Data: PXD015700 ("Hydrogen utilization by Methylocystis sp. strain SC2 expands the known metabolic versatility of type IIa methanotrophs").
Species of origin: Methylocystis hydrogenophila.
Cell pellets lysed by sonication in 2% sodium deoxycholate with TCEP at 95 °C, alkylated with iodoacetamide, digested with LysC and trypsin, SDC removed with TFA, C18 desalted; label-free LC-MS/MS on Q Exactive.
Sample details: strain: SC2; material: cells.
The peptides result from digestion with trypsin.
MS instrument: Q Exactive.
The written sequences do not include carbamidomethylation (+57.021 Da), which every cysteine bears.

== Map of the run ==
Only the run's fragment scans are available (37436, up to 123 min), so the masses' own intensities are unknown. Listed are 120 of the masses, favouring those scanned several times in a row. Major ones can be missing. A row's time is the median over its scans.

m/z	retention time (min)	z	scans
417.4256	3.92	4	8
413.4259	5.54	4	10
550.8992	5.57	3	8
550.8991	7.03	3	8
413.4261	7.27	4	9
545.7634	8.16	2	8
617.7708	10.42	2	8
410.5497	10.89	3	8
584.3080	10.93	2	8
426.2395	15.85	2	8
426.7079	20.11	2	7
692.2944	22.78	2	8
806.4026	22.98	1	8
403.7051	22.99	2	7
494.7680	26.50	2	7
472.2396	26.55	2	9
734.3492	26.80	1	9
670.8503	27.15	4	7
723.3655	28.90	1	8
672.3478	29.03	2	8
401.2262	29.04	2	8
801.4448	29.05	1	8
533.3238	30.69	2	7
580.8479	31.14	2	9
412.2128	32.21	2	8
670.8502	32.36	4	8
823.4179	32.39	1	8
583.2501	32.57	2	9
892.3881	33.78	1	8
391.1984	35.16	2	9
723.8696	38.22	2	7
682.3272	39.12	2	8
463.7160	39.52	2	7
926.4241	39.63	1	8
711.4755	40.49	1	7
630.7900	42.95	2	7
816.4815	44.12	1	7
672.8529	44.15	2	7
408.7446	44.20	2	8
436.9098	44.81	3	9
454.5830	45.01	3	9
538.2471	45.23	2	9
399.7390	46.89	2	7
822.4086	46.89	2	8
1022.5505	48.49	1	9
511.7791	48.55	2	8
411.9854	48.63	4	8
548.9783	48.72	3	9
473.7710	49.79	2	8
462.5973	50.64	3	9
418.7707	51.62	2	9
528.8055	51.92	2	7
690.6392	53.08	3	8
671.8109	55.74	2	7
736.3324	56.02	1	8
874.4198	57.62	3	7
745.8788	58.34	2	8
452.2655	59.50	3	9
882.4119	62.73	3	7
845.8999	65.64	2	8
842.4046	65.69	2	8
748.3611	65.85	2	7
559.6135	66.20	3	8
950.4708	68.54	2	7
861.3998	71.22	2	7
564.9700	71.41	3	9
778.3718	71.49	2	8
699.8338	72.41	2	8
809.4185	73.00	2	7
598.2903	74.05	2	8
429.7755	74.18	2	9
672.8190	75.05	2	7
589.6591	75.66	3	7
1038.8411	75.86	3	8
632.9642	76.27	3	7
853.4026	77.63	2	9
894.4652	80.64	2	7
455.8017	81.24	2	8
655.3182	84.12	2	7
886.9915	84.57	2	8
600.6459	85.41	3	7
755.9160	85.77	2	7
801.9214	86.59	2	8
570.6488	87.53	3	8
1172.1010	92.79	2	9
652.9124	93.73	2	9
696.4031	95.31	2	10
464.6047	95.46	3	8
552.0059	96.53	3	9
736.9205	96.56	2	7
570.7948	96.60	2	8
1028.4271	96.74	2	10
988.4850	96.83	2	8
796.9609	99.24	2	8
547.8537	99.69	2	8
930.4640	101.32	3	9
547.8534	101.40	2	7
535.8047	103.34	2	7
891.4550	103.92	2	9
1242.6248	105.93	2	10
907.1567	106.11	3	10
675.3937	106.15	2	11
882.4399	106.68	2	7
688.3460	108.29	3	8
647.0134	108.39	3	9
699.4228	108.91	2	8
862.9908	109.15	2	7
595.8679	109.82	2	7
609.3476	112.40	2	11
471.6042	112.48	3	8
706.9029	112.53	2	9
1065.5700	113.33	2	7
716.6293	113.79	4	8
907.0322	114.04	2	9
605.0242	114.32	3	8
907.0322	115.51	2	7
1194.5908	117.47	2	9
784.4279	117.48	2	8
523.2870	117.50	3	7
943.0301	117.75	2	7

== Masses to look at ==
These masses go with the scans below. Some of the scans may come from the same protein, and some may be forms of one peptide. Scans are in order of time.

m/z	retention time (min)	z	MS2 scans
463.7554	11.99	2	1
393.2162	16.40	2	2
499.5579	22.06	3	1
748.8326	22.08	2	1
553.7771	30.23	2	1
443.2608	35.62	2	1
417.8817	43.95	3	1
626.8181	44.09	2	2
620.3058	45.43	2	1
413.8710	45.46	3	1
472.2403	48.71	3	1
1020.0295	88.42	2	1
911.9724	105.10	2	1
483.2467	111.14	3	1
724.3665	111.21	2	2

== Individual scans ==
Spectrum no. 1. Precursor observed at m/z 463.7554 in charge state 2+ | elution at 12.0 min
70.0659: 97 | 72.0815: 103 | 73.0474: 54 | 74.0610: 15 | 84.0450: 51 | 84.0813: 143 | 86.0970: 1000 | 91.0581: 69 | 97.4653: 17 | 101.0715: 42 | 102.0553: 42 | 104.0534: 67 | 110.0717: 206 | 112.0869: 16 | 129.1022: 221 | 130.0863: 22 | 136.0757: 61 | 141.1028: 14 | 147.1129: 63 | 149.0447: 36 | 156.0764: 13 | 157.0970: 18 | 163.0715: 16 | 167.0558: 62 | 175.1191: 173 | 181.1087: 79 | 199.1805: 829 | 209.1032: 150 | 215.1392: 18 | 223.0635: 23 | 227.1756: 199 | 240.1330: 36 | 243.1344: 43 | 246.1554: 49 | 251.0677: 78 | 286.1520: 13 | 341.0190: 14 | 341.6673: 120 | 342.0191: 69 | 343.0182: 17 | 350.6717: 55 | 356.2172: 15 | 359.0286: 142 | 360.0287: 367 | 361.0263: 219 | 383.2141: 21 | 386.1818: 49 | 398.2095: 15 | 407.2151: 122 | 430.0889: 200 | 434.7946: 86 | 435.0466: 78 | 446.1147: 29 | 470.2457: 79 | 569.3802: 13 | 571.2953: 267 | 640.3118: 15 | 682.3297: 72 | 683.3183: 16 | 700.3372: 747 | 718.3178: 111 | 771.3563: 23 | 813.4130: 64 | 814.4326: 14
Identified fragments: y1 +R at 175.1191, y2 +A at 246.1554, y3 +H at 383.2141, y4 +S at 470.2457, y5 +T at 571.2953, y5++ at 286.1520, y6 +E at 700.3372, y6++ at 350.6717, y7 +I at 813.4130, y7++ at 407.2151, b2 +LI at 227.1756, b3 +E at 356.2172, y6-H2O at 682.3297, y6-NH3 at 683.3183, y6-H2O++ at 341.6673, y7-H2O++ at 398.2095, a2 at 199.1805, internal-HA-CO at 181.1087, internal-HA at 209.1032, internal-IE-CO at 215.1392, internal-IE at 243.1344, immonium T at 74.0610, immonium E-H2O at 84.0450, immonium L/I at 86.0970, immonium E at 102.0553, immonium H at 110.0717, immonium R-NH3 at 112.0869
Hits:
* LIETSHAR [0.99]
From: HlyC/CorC family transporter (F7D13_08695, A0ABX6EL00, Methylocystis rosea)

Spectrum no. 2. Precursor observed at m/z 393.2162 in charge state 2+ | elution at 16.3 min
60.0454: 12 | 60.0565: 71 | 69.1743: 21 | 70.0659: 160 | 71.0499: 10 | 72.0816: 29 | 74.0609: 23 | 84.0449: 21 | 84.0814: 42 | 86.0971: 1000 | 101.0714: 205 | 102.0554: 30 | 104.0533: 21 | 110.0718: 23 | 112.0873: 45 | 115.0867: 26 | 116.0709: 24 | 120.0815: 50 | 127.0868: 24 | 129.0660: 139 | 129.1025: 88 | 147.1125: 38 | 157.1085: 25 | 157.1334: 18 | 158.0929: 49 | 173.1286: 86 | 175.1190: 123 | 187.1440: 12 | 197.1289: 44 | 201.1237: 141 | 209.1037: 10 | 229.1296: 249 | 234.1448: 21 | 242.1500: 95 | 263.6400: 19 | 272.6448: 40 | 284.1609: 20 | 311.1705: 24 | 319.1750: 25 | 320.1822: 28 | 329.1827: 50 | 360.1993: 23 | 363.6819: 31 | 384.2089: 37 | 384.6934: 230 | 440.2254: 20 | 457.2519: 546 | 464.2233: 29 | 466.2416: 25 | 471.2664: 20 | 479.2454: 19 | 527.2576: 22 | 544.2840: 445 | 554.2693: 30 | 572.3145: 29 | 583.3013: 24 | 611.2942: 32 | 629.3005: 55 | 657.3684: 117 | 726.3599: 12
Identified fragments: none
Hits: unassigned

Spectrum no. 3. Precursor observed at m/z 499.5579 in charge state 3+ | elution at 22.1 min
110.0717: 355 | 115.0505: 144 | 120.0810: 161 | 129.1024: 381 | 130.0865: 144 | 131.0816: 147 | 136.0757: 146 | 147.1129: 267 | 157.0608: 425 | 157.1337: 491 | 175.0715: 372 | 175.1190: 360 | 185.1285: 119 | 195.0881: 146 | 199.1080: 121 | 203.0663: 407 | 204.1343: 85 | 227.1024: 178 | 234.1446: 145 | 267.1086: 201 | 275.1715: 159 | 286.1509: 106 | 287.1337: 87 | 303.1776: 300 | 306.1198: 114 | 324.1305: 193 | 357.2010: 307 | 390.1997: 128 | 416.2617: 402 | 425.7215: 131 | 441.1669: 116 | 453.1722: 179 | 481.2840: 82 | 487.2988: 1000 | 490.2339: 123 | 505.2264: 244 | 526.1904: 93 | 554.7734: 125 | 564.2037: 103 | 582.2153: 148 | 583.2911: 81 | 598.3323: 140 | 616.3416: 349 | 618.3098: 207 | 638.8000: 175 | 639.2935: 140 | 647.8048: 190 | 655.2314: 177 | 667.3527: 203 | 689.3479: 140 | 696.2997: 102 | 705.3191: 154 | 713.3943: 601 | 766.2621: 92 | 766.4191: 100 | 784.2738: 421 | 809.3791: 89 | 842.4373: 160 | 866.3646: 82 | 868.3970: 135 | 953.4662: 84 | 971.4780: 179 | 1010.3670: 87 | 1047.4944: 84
Identified fragments: y1 +R at 175.1190, y2 +Q at 303.1776, y3 +L at 416.2617, y4 +A at 487.2988, y5 +E at 616.3416, y6 +P at 713.3943, y6++ at 357.2010, y7 +E at 842.4373, y8 +E at 971.4780, y9++ +H at 554.7734, y11++ +EG at 647.8048, y12++ +D at 705.3191, b2 +SD at 203.0663, b5 +EGH at 526.1904, b6 +E at 655.2314, b7 +E at 784.2738, b8++ +P at 441.1669, b9 +E at 1010.3670, y2-NH3 at 286.1509, y5-H2O at 598.3323, y8-H2O at 953.4662, y11-H2O++ at 638.8000, y11-NH3++ at 639.2935, b7-H2O at 766.2621, a2 at 175.0715, internal-AL-CO at 157.1337, internal-AL at 185.1285, internal-GH at 195.0881, internal-EP-CO at 199.1080, internal-EP at 227.1024, internal-HE at 267.1086, internal-EGH-H2O at 306.1198, internal-EGH at 324.1305, internal-EGHE at 453.1722, immonium H at 110.0717
Hits:
* SDEGHEEPEALQR [0.99]
From: HlyC/CorC family transporter (F7D13_08695, A0ABX6EL00, Methylocystis rosea)

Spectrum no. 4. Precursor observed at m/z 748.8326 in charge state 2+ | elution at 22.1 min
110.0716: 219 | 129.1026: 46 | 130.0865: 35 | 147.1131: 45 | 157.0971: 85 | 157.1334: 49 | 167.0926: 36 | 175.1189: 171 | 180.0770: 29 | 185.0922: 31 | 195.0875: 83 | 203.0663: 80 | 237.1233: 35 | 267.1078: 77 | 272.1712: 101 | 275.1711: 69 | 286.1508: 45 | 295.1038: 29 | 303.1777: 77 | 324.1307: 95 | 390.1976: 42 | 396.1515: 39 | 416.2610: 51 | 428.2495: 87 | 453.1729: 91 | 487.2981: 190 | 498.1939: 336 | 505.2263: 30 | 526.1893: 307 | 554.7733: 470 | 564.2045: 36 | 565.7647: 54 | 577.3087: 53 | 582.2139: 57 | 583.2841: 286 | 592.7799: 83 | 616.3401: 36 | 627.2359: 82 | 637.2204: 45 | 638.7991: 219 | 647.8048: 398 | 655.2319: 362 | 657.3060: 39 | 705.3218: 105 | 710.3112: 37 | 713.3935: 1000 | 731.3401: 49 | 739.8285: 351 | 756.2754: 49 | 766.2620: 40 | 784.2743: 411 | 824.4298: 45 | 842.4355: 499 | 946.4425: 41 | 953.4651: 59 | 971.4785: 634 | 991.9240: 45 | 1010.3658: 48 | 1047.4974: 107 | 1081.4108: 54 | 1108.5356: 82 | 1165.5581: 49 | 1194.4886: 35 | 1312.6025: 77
Same neutral mass as scan 3, in a different charge state and at about the same time. The peaks in common include that scan's y4, y5, y6, y7, y8, y9++, y11++ and y12++.
Identified fragments: y1 +R at 175.1189, y2 +Q at 303.1777, y3 +L at 416.2610, y4 +A at 487.2981, y5 +E at 616.3401, y6 +P at 713.3935, y7 +E at 842.4355, y8 +E at 971.4785, y9 +H at 1108.5356, y9++ at 554.7733, y10 +G at 1165.5581, y10++ at 583.2841, y11++ +E at 647.8048, y12++ +D at 705.3218, b2 +SD at 203.0663, b5 +EGH at 526.1893, b6 +E at 655.2319, b7 +E at 784.2743, b9 +PE at 1010.3658, b10 +A at 1081.4108, b11 +L at 1194.4886, y2-NH3 at 286.1508, y7-H2O at 824.4298, y8-H2O at 953.4651, y11-H2O++ at 638.7991, b6-H2O at 637.2204, b7-H2O at 766.2620, a5 at 498.1939, a6 at 627.2359, a7 at 756.2754, prec-H2O++ at 739.8285, internal-GH-CO at 167.0926, internal-GH at 195.0875, internal-HE at 267.1078, internal-EGH at 324.1307, internal-HEE at 396.1515, internal-EGHE at 453.1729, immonium H at 110.0716
Hits:
* SDEGHEEPEALQR [0.99]
From: HlyC/CorC family transporter (F7D13_08695, A0ABX6EL00, Methylocystis rosea)

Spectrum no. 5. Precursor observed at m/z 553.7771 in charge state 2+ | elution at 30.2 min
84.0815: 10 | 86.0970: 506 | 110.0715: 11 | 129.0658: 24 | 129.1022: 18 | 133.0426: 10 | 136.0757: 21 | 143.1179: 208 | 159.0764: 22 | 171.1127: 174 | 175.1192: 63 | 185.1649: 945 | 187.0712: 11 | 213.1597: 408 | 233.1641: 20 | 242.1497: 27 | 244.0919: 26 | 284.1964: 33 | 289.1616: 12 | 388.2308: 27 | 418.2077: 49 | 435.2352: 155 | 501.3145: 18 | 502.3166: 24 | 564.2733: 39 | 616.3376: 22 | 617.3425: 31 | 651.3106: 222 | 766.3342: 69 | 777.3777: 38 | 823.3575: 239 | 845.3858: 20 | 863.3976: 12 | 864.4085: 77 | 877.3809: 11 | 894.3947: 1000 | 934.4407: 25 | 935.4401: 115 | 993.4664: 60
Identified fragments: y1 +R at 175.1192, y3 +PY at 435.2352, y4 +E at 564.2733, y5 +S at 651.3106, y6 +D at 766.3342, y7 +G at 823.3575, y8 +A at 894.3947, y9 +V at 993.4664, b2 +LV at 213.1597, b3 +A at 284.1964, y3-NH3 at 418.2077, a2 at 185.1649, internal-AG at 129.0658, internal-VA-CO at 143.1179, internal-VA at 171.1127, internal-AGD at 244.0919, immonium L/I at 86.0970, immonium Y at 136.0757
Hits:
* LVAGDSEPYR [0.99]
From: Ubiquinone/menaquinone biosynthesis C-methyltransferase UbiE (ubiE, A0ABX6EH67, Methylocystis rosea)

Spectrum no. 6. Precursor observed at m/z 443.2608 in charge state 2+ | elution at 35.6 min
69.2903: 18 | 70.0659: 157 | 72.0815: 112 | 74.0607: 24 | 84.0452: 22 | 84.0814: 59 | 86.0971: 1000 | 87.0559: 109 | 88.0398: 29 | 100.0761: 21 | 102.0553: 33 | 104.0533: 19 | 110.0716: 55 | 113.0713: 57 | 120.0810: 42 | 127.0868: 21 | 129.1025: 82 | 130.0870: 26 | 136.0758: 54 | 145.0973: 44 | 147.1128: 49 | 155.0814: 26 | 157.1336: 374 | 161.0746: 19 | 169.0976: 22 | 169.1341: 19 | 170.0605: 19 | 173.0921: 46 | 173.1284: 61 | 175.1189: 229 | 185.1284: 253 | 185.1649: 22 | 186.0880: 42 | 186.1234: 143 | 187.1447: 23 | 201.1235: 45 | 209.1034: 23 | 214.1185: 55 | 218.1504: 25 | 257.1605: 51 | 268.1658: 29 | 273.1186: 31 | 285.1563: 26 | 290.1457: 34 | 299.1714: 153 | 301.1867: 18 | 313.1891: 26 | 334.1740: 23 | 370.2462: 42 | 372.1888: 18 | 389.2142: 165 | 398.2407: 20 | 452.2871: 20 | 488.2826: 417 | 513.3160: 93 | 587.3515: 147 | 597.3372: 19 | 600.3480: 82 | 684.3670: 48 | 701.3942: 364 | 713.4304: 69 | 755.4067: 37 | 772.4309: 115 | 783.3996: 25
Identified fragments: y1 +R at 175.1189, y2 +D at 290.1457, y3 +V at 389.2142, y4 +V at 488.2826, y5 +V at 587.3515, y6 +N at 701.3942, y7 +A at 772.4309, b2 +LA at 185.1284, b3 +N at 299.1714, b4 +V at 398.2407, y2-NH3 at 273.1186, y3-NH3 at 372.1888, y6-NH3 at 684.3670, y7-NH3 at 755.4067, a2 at 157.1336, a4 at 370.2462, internal-AN at 186.0880, internal-NV-CO at 186.1234, internal-NV at 214.1185, internal-ANV at 285.1563, internal-NVV at 313.1891, immonium V at 72.0815, immonium L/I at 86.0971, immonium N at 87.0559, immonium D at 88.0398
Hits:
* LANVVVDR [0.99]
From: a variant or close relative of Glucose-1-phosphate adenylyltransferase (glgC, A0ABX6EI26, Methylocystis rosea)

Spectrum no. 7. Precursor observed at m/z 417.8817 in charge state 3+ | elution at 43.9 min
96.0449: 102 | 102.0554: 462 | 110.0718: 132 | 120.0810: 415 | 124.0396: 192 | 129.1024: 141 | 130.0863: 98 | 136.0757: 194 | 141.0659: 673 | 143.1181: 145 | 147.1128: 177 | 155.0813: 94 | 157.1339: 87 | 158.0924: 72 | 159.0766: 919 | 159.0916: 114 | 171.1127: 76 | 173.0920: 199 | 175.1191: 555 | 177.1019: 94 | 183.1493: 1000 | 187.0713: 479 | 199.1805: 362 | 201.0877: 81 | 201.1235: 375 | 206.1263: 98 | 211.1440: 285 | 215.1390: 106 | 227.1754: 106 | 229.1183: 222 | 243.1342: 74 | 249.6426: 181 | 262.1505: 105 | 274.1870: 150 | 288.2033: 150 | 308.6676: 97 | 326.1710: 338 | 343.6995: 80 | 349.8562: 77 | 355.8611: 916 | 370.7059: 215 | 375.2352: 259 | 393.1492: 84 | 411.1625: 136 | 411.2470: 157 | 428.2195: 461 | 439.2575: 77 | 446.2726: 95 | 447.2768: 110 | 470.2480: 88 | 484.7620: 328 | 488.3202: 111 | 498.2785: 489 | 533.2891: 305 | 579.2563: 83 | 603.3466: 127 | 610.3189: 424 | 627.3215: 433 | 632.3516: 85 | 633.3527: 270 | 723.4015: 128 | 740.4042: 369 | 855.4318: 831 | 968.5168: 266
Identified fragments: y1 +R at 175.1191, y2 +V at 274.1870, y3 +H at 411.2470, y3++ at 206.1263, y4 +S at 498.2785, y4++ at 249.6426, y5 +E at 627.3215, y6 +L at 740.4042, y6++ at 370.7059, y7 +D at 855.4318, y7++ at 428.2195, y8 +L at 968.5168, y8++ at 484.7620, y9++ +P at 533.2891, y9+++ at 355.8611, b2 +GE at 187.0713, y1-NH3 at 158.0924, a2 at 159.0766, internal-PLD at 326.1710, internal-PLDL at 439.2575, immonium E at 102.0554, immonium H at 110.0718
Hits:
* GEPLDLESHVR [0.99]
From: HlyC/CorC family transporter (F7D13_08695, A0ABX6EL00, Methylocystis rosea)

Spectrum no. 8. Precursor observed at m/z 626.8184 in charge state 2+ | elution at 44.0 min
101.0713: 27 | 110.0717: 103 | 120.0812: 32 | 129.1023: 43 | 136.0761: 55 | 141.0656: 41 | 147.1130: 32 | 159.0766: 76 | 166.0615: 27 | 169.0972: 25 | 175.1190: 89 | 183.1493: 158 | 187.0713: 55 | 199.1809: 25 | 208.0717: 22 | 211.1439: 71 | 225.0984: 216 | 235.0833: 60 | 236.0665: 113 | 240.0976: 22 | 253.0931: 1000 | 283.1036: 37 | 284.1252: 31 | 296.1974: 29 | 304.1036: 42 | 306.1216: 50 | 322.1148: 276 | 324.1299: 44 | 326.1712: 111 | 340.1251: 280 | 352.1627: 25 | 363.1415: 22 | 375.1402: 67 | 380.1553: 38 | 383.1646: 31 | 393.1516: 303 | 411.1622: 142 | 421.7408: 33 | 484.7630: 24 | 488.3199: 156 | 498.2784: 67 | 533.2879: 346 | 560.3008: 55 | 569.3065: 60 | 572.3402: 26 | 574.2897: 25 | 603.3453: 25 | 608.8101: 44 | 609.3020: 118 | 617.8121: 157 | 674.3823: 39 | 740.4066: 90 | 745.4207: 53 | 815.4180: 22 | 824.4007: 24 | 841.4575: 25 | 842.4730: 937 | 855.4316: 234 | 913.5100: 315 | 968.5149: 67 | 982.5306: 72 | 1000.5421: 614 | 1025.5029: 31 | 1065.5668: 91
Identified fragments: y1 +R at 175.1190, y4 +SHV at 498.2784, y6 +LE at 740.4066, y7 +D at 855.4316, y8 +L at 968.5149, y8++ at 484.7630, y9 +P at 1065.5668, y9++ at 533.2879, b2 +GE at 187.0713, b3 +P at 284.1252, a2 at 159.0766, prec-NH3++ at 617.8121, internal-PLD at 326.1712, immonium H at 110.0717
Hits:
* GEPLDLESHVR at M+1 [0.99]
From: HlyC/CorC family transporter (F7D13_08695, A0ABX6EL00, Methylocystis rosea)

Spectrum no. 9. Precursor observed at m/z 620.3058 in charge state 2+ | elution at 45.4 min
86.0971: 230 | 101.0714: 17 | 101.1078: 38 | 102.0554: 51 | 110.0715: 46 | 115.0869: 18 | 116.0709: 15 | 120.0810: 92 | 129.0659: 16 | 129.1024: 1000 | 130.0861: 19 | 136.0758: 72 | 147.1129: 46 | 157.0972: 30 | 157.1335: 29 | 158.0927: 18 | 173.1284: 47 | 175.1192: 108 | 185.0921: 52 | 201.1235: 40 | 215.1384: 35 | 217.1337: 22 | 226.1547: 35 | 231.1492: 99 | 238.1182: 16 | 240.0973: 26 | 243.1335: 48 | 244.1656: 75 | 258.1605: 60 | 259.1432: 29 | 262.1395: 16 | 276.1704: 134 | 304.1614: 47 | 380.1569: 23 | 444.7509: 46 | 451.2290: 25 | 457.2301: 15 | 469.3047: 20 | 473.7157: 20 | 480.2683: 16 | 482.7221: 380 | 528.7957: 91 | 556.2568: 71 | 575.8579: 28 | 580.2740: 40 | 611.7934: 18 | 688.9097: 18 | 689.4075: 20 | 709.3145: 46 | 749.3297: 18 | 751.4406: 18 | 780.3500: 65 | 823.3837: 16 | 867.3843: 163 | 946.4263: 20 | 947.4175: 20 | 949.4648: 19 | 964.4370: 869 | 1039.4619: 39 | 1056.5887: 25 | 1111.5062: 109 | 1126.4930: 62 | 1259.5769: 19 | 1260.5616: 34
Identified fragments: y1 +R at 175.1192, y2 +E at 304.1614, y3 +F at 451.2290, y4 +E at 580.2740, y5 +E at 709.3145, y6 +A at 780.3500, y7 +S at 867.3843, y8 +P at 964.4370, y8++ at 482.7221, y9 +F at 1111.5062, y9++ at 556.2568, b2 +KF at 276.1704, y1-NH3 at 158.0927, y8-H2O at 946.4263, y8-NH3 at 947.4175, y8-H2O++ at 473.7157, b2-H2O at 258.1605, b2-NH3 at 259.1432, a1 at 101.1078, prec-NH3++ at 611.7934, internal-PS-CO at 157.0972, internal-PS at 185.0921, immonium E at 102.0554, immonium F at 120.0810
Hits:
* KFPSAEEFER [0.99]
From: Ubiquinone/menaquinone biosynthesis C-methyltransferase UbiE (ubiE, A0ABX6EH67, Methylocystis rosea)

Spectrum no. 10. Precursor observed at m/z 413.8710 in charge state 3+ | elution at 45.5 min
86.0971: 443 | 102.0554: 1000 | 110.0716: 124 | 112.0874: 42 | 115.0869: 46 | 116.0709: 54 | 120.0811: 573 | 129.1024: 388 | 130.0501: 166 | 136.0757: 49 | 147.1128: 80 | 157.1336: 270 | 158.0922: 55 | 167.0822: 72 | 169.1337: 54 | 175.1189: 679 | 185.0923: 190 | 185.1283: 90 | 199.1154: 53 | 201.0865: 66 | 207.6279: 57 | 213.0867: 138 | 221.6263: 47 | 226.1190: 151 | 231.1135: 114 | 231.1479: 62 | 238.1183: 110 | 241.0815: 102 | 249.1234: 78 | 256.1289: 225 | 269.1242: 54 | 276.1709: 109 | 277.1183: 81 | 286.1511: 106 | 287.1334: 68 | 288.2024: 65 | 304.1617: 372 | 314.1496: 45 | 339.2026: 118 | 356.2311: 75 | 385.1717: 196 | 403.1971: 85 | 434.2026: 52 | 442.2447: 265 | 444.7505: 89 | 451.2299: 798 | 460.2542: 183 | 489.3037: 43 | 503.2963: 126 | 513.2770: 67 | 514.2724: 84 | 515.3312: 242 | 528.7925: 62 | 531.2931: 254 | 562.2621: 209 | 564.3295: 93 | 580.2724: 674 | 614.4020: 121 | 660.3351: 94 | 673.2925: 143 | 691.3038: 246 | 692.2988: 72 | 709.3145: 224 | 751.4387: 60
The same neutral mass as scan 9, at another charge and at about the same time. The peaks in common include scan 9's b2, y1, y2, y3, y4 and y5.
Identified fragments: y1 +R at 175.1189, y2 +E at 304.1617, y3 +F at 451.2299, y3++ at 226.1190, y4 +E at 580.2724, y5 +E at 709.3145, b2 +KF at 276.1709, b4 +PS at 460.2542, b5 +A at 531.2931, b6 +E at 660.3351, y1-NH3 at 158.0922, y2-H2O at 286.1511, y2-NH3 at 287.1334, y4-H2O at 562.2621, y5-H2O at 691.3038, b4-H2O at 442.2447, b4-H2O++ at 221.6263, b5-H2O at 513.2770, a5 at 503.2963, internal-PS-H2O at 167.0822, internal-PS at 185.0923, internal-AE at 201.0865, internal-PSA-H2O at 238.1183, internal-EF-CO at 249.1234, internal-PSA at 256.1289, internal-EF at 277.1183, internal-PSAE at 385.1717, internal-FPSA at 403.1971, immonium E at 102.0554, immonium R-NH3 at 112.0874, immonium F at 120.0811
Hits:
* KFPSAEEFER [0.99]
From: Ubiquinone/menaquinone biosynthesis C-methyltransferase UbiE (ubiE, A0ABX6EH67, Methylocystis rosea)

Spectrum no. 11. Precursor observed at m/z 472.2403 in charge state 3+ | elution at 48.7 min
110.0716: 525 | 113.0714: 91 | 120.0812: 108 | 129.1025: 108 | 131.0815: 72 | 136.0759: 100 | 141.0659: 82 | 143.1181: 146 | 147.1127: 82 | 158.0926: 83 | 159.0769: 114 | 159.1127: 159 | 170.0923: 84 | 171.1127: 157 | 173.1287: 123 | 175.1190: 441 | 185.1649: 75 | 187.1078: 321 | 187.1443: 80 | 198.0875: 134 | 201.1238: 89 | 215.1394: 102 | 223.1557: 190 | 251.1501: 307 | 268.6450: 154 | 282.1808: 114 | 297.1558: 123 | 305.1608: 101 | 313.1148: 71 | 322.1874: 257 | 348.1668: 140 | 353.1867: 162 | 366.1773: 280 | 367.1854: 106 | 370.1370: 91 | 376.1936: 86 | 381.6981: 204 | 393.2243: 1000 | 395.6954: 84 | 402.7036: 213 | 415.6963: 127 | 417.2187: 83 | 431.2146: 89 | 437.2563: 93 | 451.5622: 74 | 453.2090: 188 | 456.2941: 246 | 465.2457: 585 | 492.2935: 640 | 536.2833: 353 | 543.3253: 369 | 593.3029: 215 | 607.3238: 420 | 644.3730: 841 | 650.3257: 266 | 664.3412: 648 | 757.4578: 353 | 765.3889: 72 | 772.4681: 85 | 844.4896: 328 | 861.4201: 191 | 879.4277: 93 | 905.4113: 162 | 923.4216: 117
Identified fragments: y1 +R at 175.1190, y2 +F at 322.1874, y3 +A at 393.2243, y4 +V at 492.2935, y5 +D at 607.3238, y6 +G at 664.3412, y7 +T at 765.3889, y9 +GG at 879.4277, b2 +HL at 251.1501, b3 +D at 366.1773, b4 +V at 465.2457, b5 +A at 536.2833, b5++ at 268.6450, b6 +G at 593.3029, b6++ at 297.1558, b7 +G at 650.3257, b8++ +T at 376.1936, b10 +GD at 923.4216, y1-NH3 at 158.0926, y2-NH3 at 305.1608, y8-H2O++ at 402.7036, y9-H2O at 861.4201, y9-H2O++ at 431.2146, b3-H2O at 348.1668, b8-H2O++ at 367.1854, b9-H2O++ at 395.6954, b10-H2O at 905.4113, b10-H2O++ at 453.2090, a2 at 223.1557, internal-GT-CO at 131.0815, internal-GT-H2O at 141.0659, internal-VA-CO at 143.1181, internal-GT at 159.0769, internal-VA at 171.1127, immonium H at 110.0716, immonium F at 120.0812
Hits:
* HLDVAGGTGDVAFR [0.99]
From: Ubiquinone/menaquinone biosynthesis C-methyltransferase UbiE (ubiE, A0ABX6EH67, Methylocystis rosea)
Likely also present: VSLTSPIAR, charge 2, m/z 472.28; its peaks: b2 at 187.1078, y4 at 456.2941, y5 at 543.3253, y6 at 644.3730, y7 at 757.4578, y8 at 844.4896

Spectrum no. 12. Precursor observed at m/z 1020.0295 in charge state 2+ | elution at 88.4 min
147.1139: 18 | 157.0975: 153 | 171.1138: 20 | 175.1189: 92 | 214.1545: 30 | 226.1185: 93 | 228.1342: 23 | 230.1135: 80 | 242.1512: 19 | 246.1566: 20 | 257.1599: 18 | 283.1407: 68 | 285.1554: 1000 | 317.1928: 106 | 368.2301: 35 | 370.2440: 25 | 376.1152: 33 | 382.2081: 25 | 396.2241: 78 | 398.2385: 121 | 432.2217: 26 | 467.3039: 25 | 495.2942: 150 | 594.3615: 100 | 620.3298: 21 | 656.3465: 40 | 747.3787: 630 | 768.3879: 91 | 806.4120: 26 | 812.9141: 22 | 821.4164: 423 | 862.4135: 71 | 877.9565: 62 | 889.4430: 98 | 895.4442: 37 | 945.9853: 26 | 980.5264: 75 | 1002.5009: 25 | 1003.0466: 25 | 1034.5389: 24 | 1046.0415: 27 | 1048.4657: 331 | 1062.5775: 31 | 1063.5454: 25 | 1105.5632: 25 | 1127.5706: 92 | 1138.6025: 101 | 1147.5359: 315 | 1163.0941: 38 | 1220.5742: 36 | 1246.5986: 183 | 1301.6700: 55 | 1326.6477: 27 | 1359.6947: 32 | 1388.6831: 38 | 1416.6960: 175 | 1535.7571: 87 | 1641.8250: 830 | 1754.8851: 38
Identified fragments: y1 +R at 175.1189, y2 +A at 246.1566, y3 +A at 317.1928, y4 +D at 432.2217, y7 +PAF at 747.3787, y8 +D at 862.4135, y10 +GE at 1048.4657, y11 +V at 1147.5359, y12 +V at 1246.5986, y13 +L at 1359.6947, y14 +G at 1416.6960, y16 +PQ at 1641.8250, y16++ at 821.4164, y17 +I at 1754.8851, y17++ at 877.9565, b2 +GV at 157.0975, b3 +Q at 285.1554, b4 +I at 398.2385, b5 +P at 495.2942, y16-NH3++ at 812.9141, a3 at 257.1599, a4 at 370.2440, internal-GL at 171.1138, internal-QI-CO at 214.1545, internal-PQ at 226.1185, internal-VQ at 228.1342, internal-QI at 242.1512, internal-PQG at 283.1407, internal-IPQG at 396.2241, internal-PQGLVV at 594.3615
Hits:
* GVQIPQGLVVGEDPAFDAAR [0.99]
From: Glucose-1-phosphate adenylyltransferase (glgC, A0ABX6EI26, Methylocystis rosea)

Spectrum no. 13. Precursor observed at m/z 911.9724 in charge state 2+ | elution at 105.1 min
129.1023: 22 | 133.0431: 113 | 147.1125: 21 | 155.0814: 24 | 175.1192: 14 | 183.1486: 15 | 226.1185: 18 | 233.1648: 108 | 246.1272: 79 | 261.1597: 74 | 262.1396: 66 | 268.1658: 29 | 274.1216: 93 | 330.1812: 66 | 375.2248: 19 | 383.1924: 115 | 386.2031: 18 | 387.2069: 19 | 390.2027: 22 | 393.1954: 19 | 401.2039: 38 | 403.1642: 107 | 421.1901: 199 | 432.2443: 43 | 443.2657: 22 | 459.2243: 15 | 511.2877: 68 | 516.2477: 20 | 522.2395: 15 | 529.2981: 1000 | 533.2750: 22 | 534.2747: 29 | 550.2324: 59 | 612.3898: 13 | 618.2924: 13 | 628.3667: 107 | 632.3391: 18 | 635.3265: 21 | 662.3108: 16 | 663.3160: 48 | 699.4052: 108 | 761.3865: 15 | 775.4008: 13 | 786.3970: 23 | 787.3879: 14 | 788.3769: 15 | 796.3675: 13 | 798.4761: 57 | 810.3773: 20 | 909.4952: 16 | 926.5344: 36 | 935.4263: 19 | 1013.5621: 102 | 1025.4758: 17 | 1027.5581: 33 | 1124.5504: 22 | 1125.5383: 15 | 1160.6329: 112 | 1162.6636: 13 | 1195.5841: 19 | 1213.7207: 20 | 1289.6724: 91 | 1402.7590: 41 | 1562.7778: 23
Identified fragments: y1 +K at 147.1125, y2 +D at 262.1396, y3 +L at 375.2248, y4 +G at 432.2443, y5 +P at 529.2981, y6 +V at 628.3667, y7 +A at 699.4052, y8 +V at 798.4761, y9 +Q at 926.5344, y10 +S at 1013.5621, y11 +F at 1160.6329, y12 +E at 1289.6724, y13 +L at 1402.7590, y14 +C at 1562.7778, b2 +FL at 261.1597, b3 +C at 421.1901, b4 +L at 534.2747, b5 +E at 663.3160, b6 +F at 810.3773, b8 +SQ at 1025.4758, b9 +V at 1124.5504, b10 +A at 1195.5841, y1-H2O at 129.1023, y5-H2O at 511.2877, y9-NH3 at 909.4952, a2 at 233.1648, a3 at 393.1954, a5 at 635.3265, internal-PG at 155.0814, internal-LC-CO at 246.1272, internal-AVP at 268.1658, internal-LC at 274.1216, internal-PGLD at 383.1924, internal-SQVA at 386.2031, internal-LCL at 387.2069, internal-LEF at 390.2027, internal-CLE at 403.1642, internal-LCLE at 516.2477, internal-CLEF at 550.2324, immonium C(cam) at 133.0431
Hits:
* FLCLEFSQVAVPGLDK [0.99]
From: Ubiquinone/menaquinone biosynthesis C-methyltransferase UbiE (ubiE, A0ABX6EH67, Methylocystis rosea)

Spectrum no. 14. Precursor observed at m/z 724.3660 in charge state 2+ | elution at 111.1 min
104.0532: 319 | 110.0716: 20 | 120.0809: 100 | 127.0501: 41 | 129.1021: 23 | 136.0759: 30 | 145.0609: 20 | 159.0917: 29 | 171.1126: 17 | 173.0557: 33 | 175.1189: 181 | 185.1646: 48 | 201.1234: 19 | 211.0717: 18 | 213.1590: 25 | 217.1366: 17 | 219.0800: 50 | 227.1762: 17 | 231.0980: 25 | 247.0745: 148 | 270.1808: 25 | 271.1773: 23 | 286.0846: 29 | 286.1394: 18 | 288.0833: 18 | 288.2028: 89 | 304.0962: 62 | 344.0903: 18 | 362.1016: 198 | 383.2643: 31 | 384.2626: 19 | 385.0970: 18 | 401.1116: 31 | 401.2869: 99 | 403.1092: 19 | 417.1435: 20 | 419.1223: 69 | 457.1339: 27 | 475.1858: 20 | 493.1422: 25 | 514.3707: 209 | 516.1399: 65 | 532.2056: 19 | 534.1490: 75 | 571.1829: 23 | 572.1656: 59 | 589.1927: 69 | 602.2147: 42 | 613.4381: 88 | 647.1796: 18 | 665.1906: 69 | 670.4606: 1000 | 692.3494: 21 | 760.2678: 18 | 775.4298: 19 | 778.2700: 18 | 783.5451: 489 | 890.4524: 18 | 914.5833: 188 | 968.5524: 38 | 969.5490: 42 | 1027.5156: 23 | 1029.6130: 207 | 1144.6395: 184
Identified fragments: y1 +R at 175.1189, y2 +I at 288.2028, y3 +L at 401.2869, y4 +L at 514.3707, y5 +V at 613.4381, y6 +G at 670.4606, y7 +I at 783.5451, y8 +M at 914.5833, y9 +D at 1029.6130, y10 +D at 1144.6395, b2 +GD at 173.0557, b3 +M at 304.0962, b4 +D at 419.1223, b5 +D at 534.1490, b6 +M at 665.1906, b7 +I at 778.2700, y2-NH3 at 271.1773, y3-NH3 at 384.2626, b3-H2O at 286.0846, b4-H2O at 401.1116, b5-H2O at 516.1399, b6-H2O at 647.1796, b7-H2O at 760.2678, a2 at 145.0609, internal-IG at 171.1126, internal-VL-CO at 185.1646, internal-VL at 213.1590, internal-DM-CO at 219.0800, internal-LL at 227.1762, internal-DM at 247.0745, internal-IGV at 270.1808, internal-DMD at 362.1016, internal-IGVL at 383.2643, internal-DDMI at 475.1858, internal-MDDM at 493.1422, immonium M at 104.0532
Hits:
* GDMDDMIGVLLIR [0.99]
From: HlyC/CorC family transporter (F7D13_08695, A0ABX6EL00, Methylocystis rosea)

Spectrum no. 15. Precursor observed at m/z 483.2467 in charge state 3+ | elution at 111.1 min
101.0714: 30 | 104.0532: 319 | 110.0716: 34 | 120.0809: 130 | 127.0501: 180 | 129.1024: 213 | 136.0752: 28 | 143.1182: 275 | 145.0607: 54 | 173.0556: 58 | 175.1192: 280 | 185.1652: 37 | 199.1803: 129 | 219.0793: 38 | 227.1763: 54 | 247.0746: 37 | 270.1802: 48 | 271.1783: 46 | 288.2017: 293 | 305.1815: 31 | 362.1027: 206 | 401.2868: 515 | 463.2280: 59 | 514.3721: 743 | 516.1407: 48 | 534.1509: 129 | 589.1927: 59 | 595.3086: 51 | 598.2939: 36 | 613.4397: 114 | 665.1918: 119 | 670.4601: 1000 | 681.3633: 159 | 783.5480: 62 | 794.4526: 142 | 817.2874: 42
The same neutral mass as scan 14, in a different charge state and at about the same time. Shared peaks include that scan's b6, y1, y2, y3, y4, y5, y6 and y7.
Identified fragments: y1 +R at 175.1192, y2 +I at 288.2017, y3 +L at 401.2868, y4 +L at 514.3721, y5 +V at 613.4397, y6 +G at 670.4601, y7 +I at 783.5480, b2 +GD at 173.0556, b5 +MDD at 534.1509, b6 +M at 665.1918, y2-NH3 at 271.1783, b5-H2O at 516.1407, b8-H2O at 817.2874, a2 at 145.0607, internal-LL-CO at 199.1803, internal-DM-CO at 219.0793, internal-LL at 227.1763, internal-DM at 247.0746, internal-IGV at 270.1802, internal-DMD at 362.1027, immonium M at 104.0532
Hits:
* GDMDDMIGVLLIR [0.99]
From: HlyC/CorC family transporter (F7D13_08695, A0ABX6EL00, Methylocystis rosea)

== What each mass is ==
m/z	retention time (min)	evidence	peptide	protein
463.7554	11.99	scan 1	LIETSHAR	HlyC/CorC family transporter (A0ABX6EL00)
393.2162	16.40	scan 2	unknown	-
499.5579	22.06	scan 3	SDEGHEEPEALQR	HlyC/CorC family transporter (A0ABX6EL00)
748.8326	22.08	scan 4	SDEGHEEPEALQR	HlyC/CorC family transporter (A0ABX6EL00)
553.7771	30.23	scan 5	LVAGDSEPYR	ubiE
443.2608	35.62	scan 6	LANVVVDR	a variant or close relative of glgC
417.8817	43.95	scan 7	GEPLDLESHVR	HlyC/CorC family transporter (A0ABX6EL00)
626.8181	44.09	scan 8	GEPLDLESHVR at M+1	HlyC/CorC family transporter (A0ABX6EL00)
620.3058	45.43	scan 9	KFPSAEEFER	ubiE
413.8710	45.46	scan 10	KFPSAEEFER	ubiE
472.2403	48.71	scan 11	HLDVAGGTGDVAFR	ubiE
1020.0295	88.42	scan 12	GVQIPQGLVVGEDPAFDAAR	glgC
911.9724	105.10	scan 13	FLCLEFSQVAVPGLDK	ubiE
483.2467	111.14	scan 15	GDMDDMIGVLLIR	HlyC/CorC family transporter (A0ABX6EL00)
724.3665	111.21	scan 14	GDMDDMIGVLLIR	HlyC/CorC family transporter (A0ABX6EL00)

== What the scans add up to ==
- Scans 1, 3, 4, 7, 8, 14 and 15: 4 peptides of HlyC/CorC family transporter (F7D13_08695, A0ABX6EL00, Methylocystis rosea). These scans cover residues 238-245, 251-263, 272-282 and 336-348 of its 439 residues.
- Scans 5, 9, 10, 11 and 13: 4 peptides of Ubiquinone/menaquinone biosynthesis C-methyltransferase UbiE (ubiE, A0ABX6EH67, Methylocystis rosea). These scans cover residues 72-85, 170-185, 201-210 and 218-227 of its 255 residues.
- Scans 6 and 12: 2 peptides of Glucose-1-phosphate adenylyltransferase (glgC, A0ABX6EI26, Methylocystis rosea) or of its close relatives.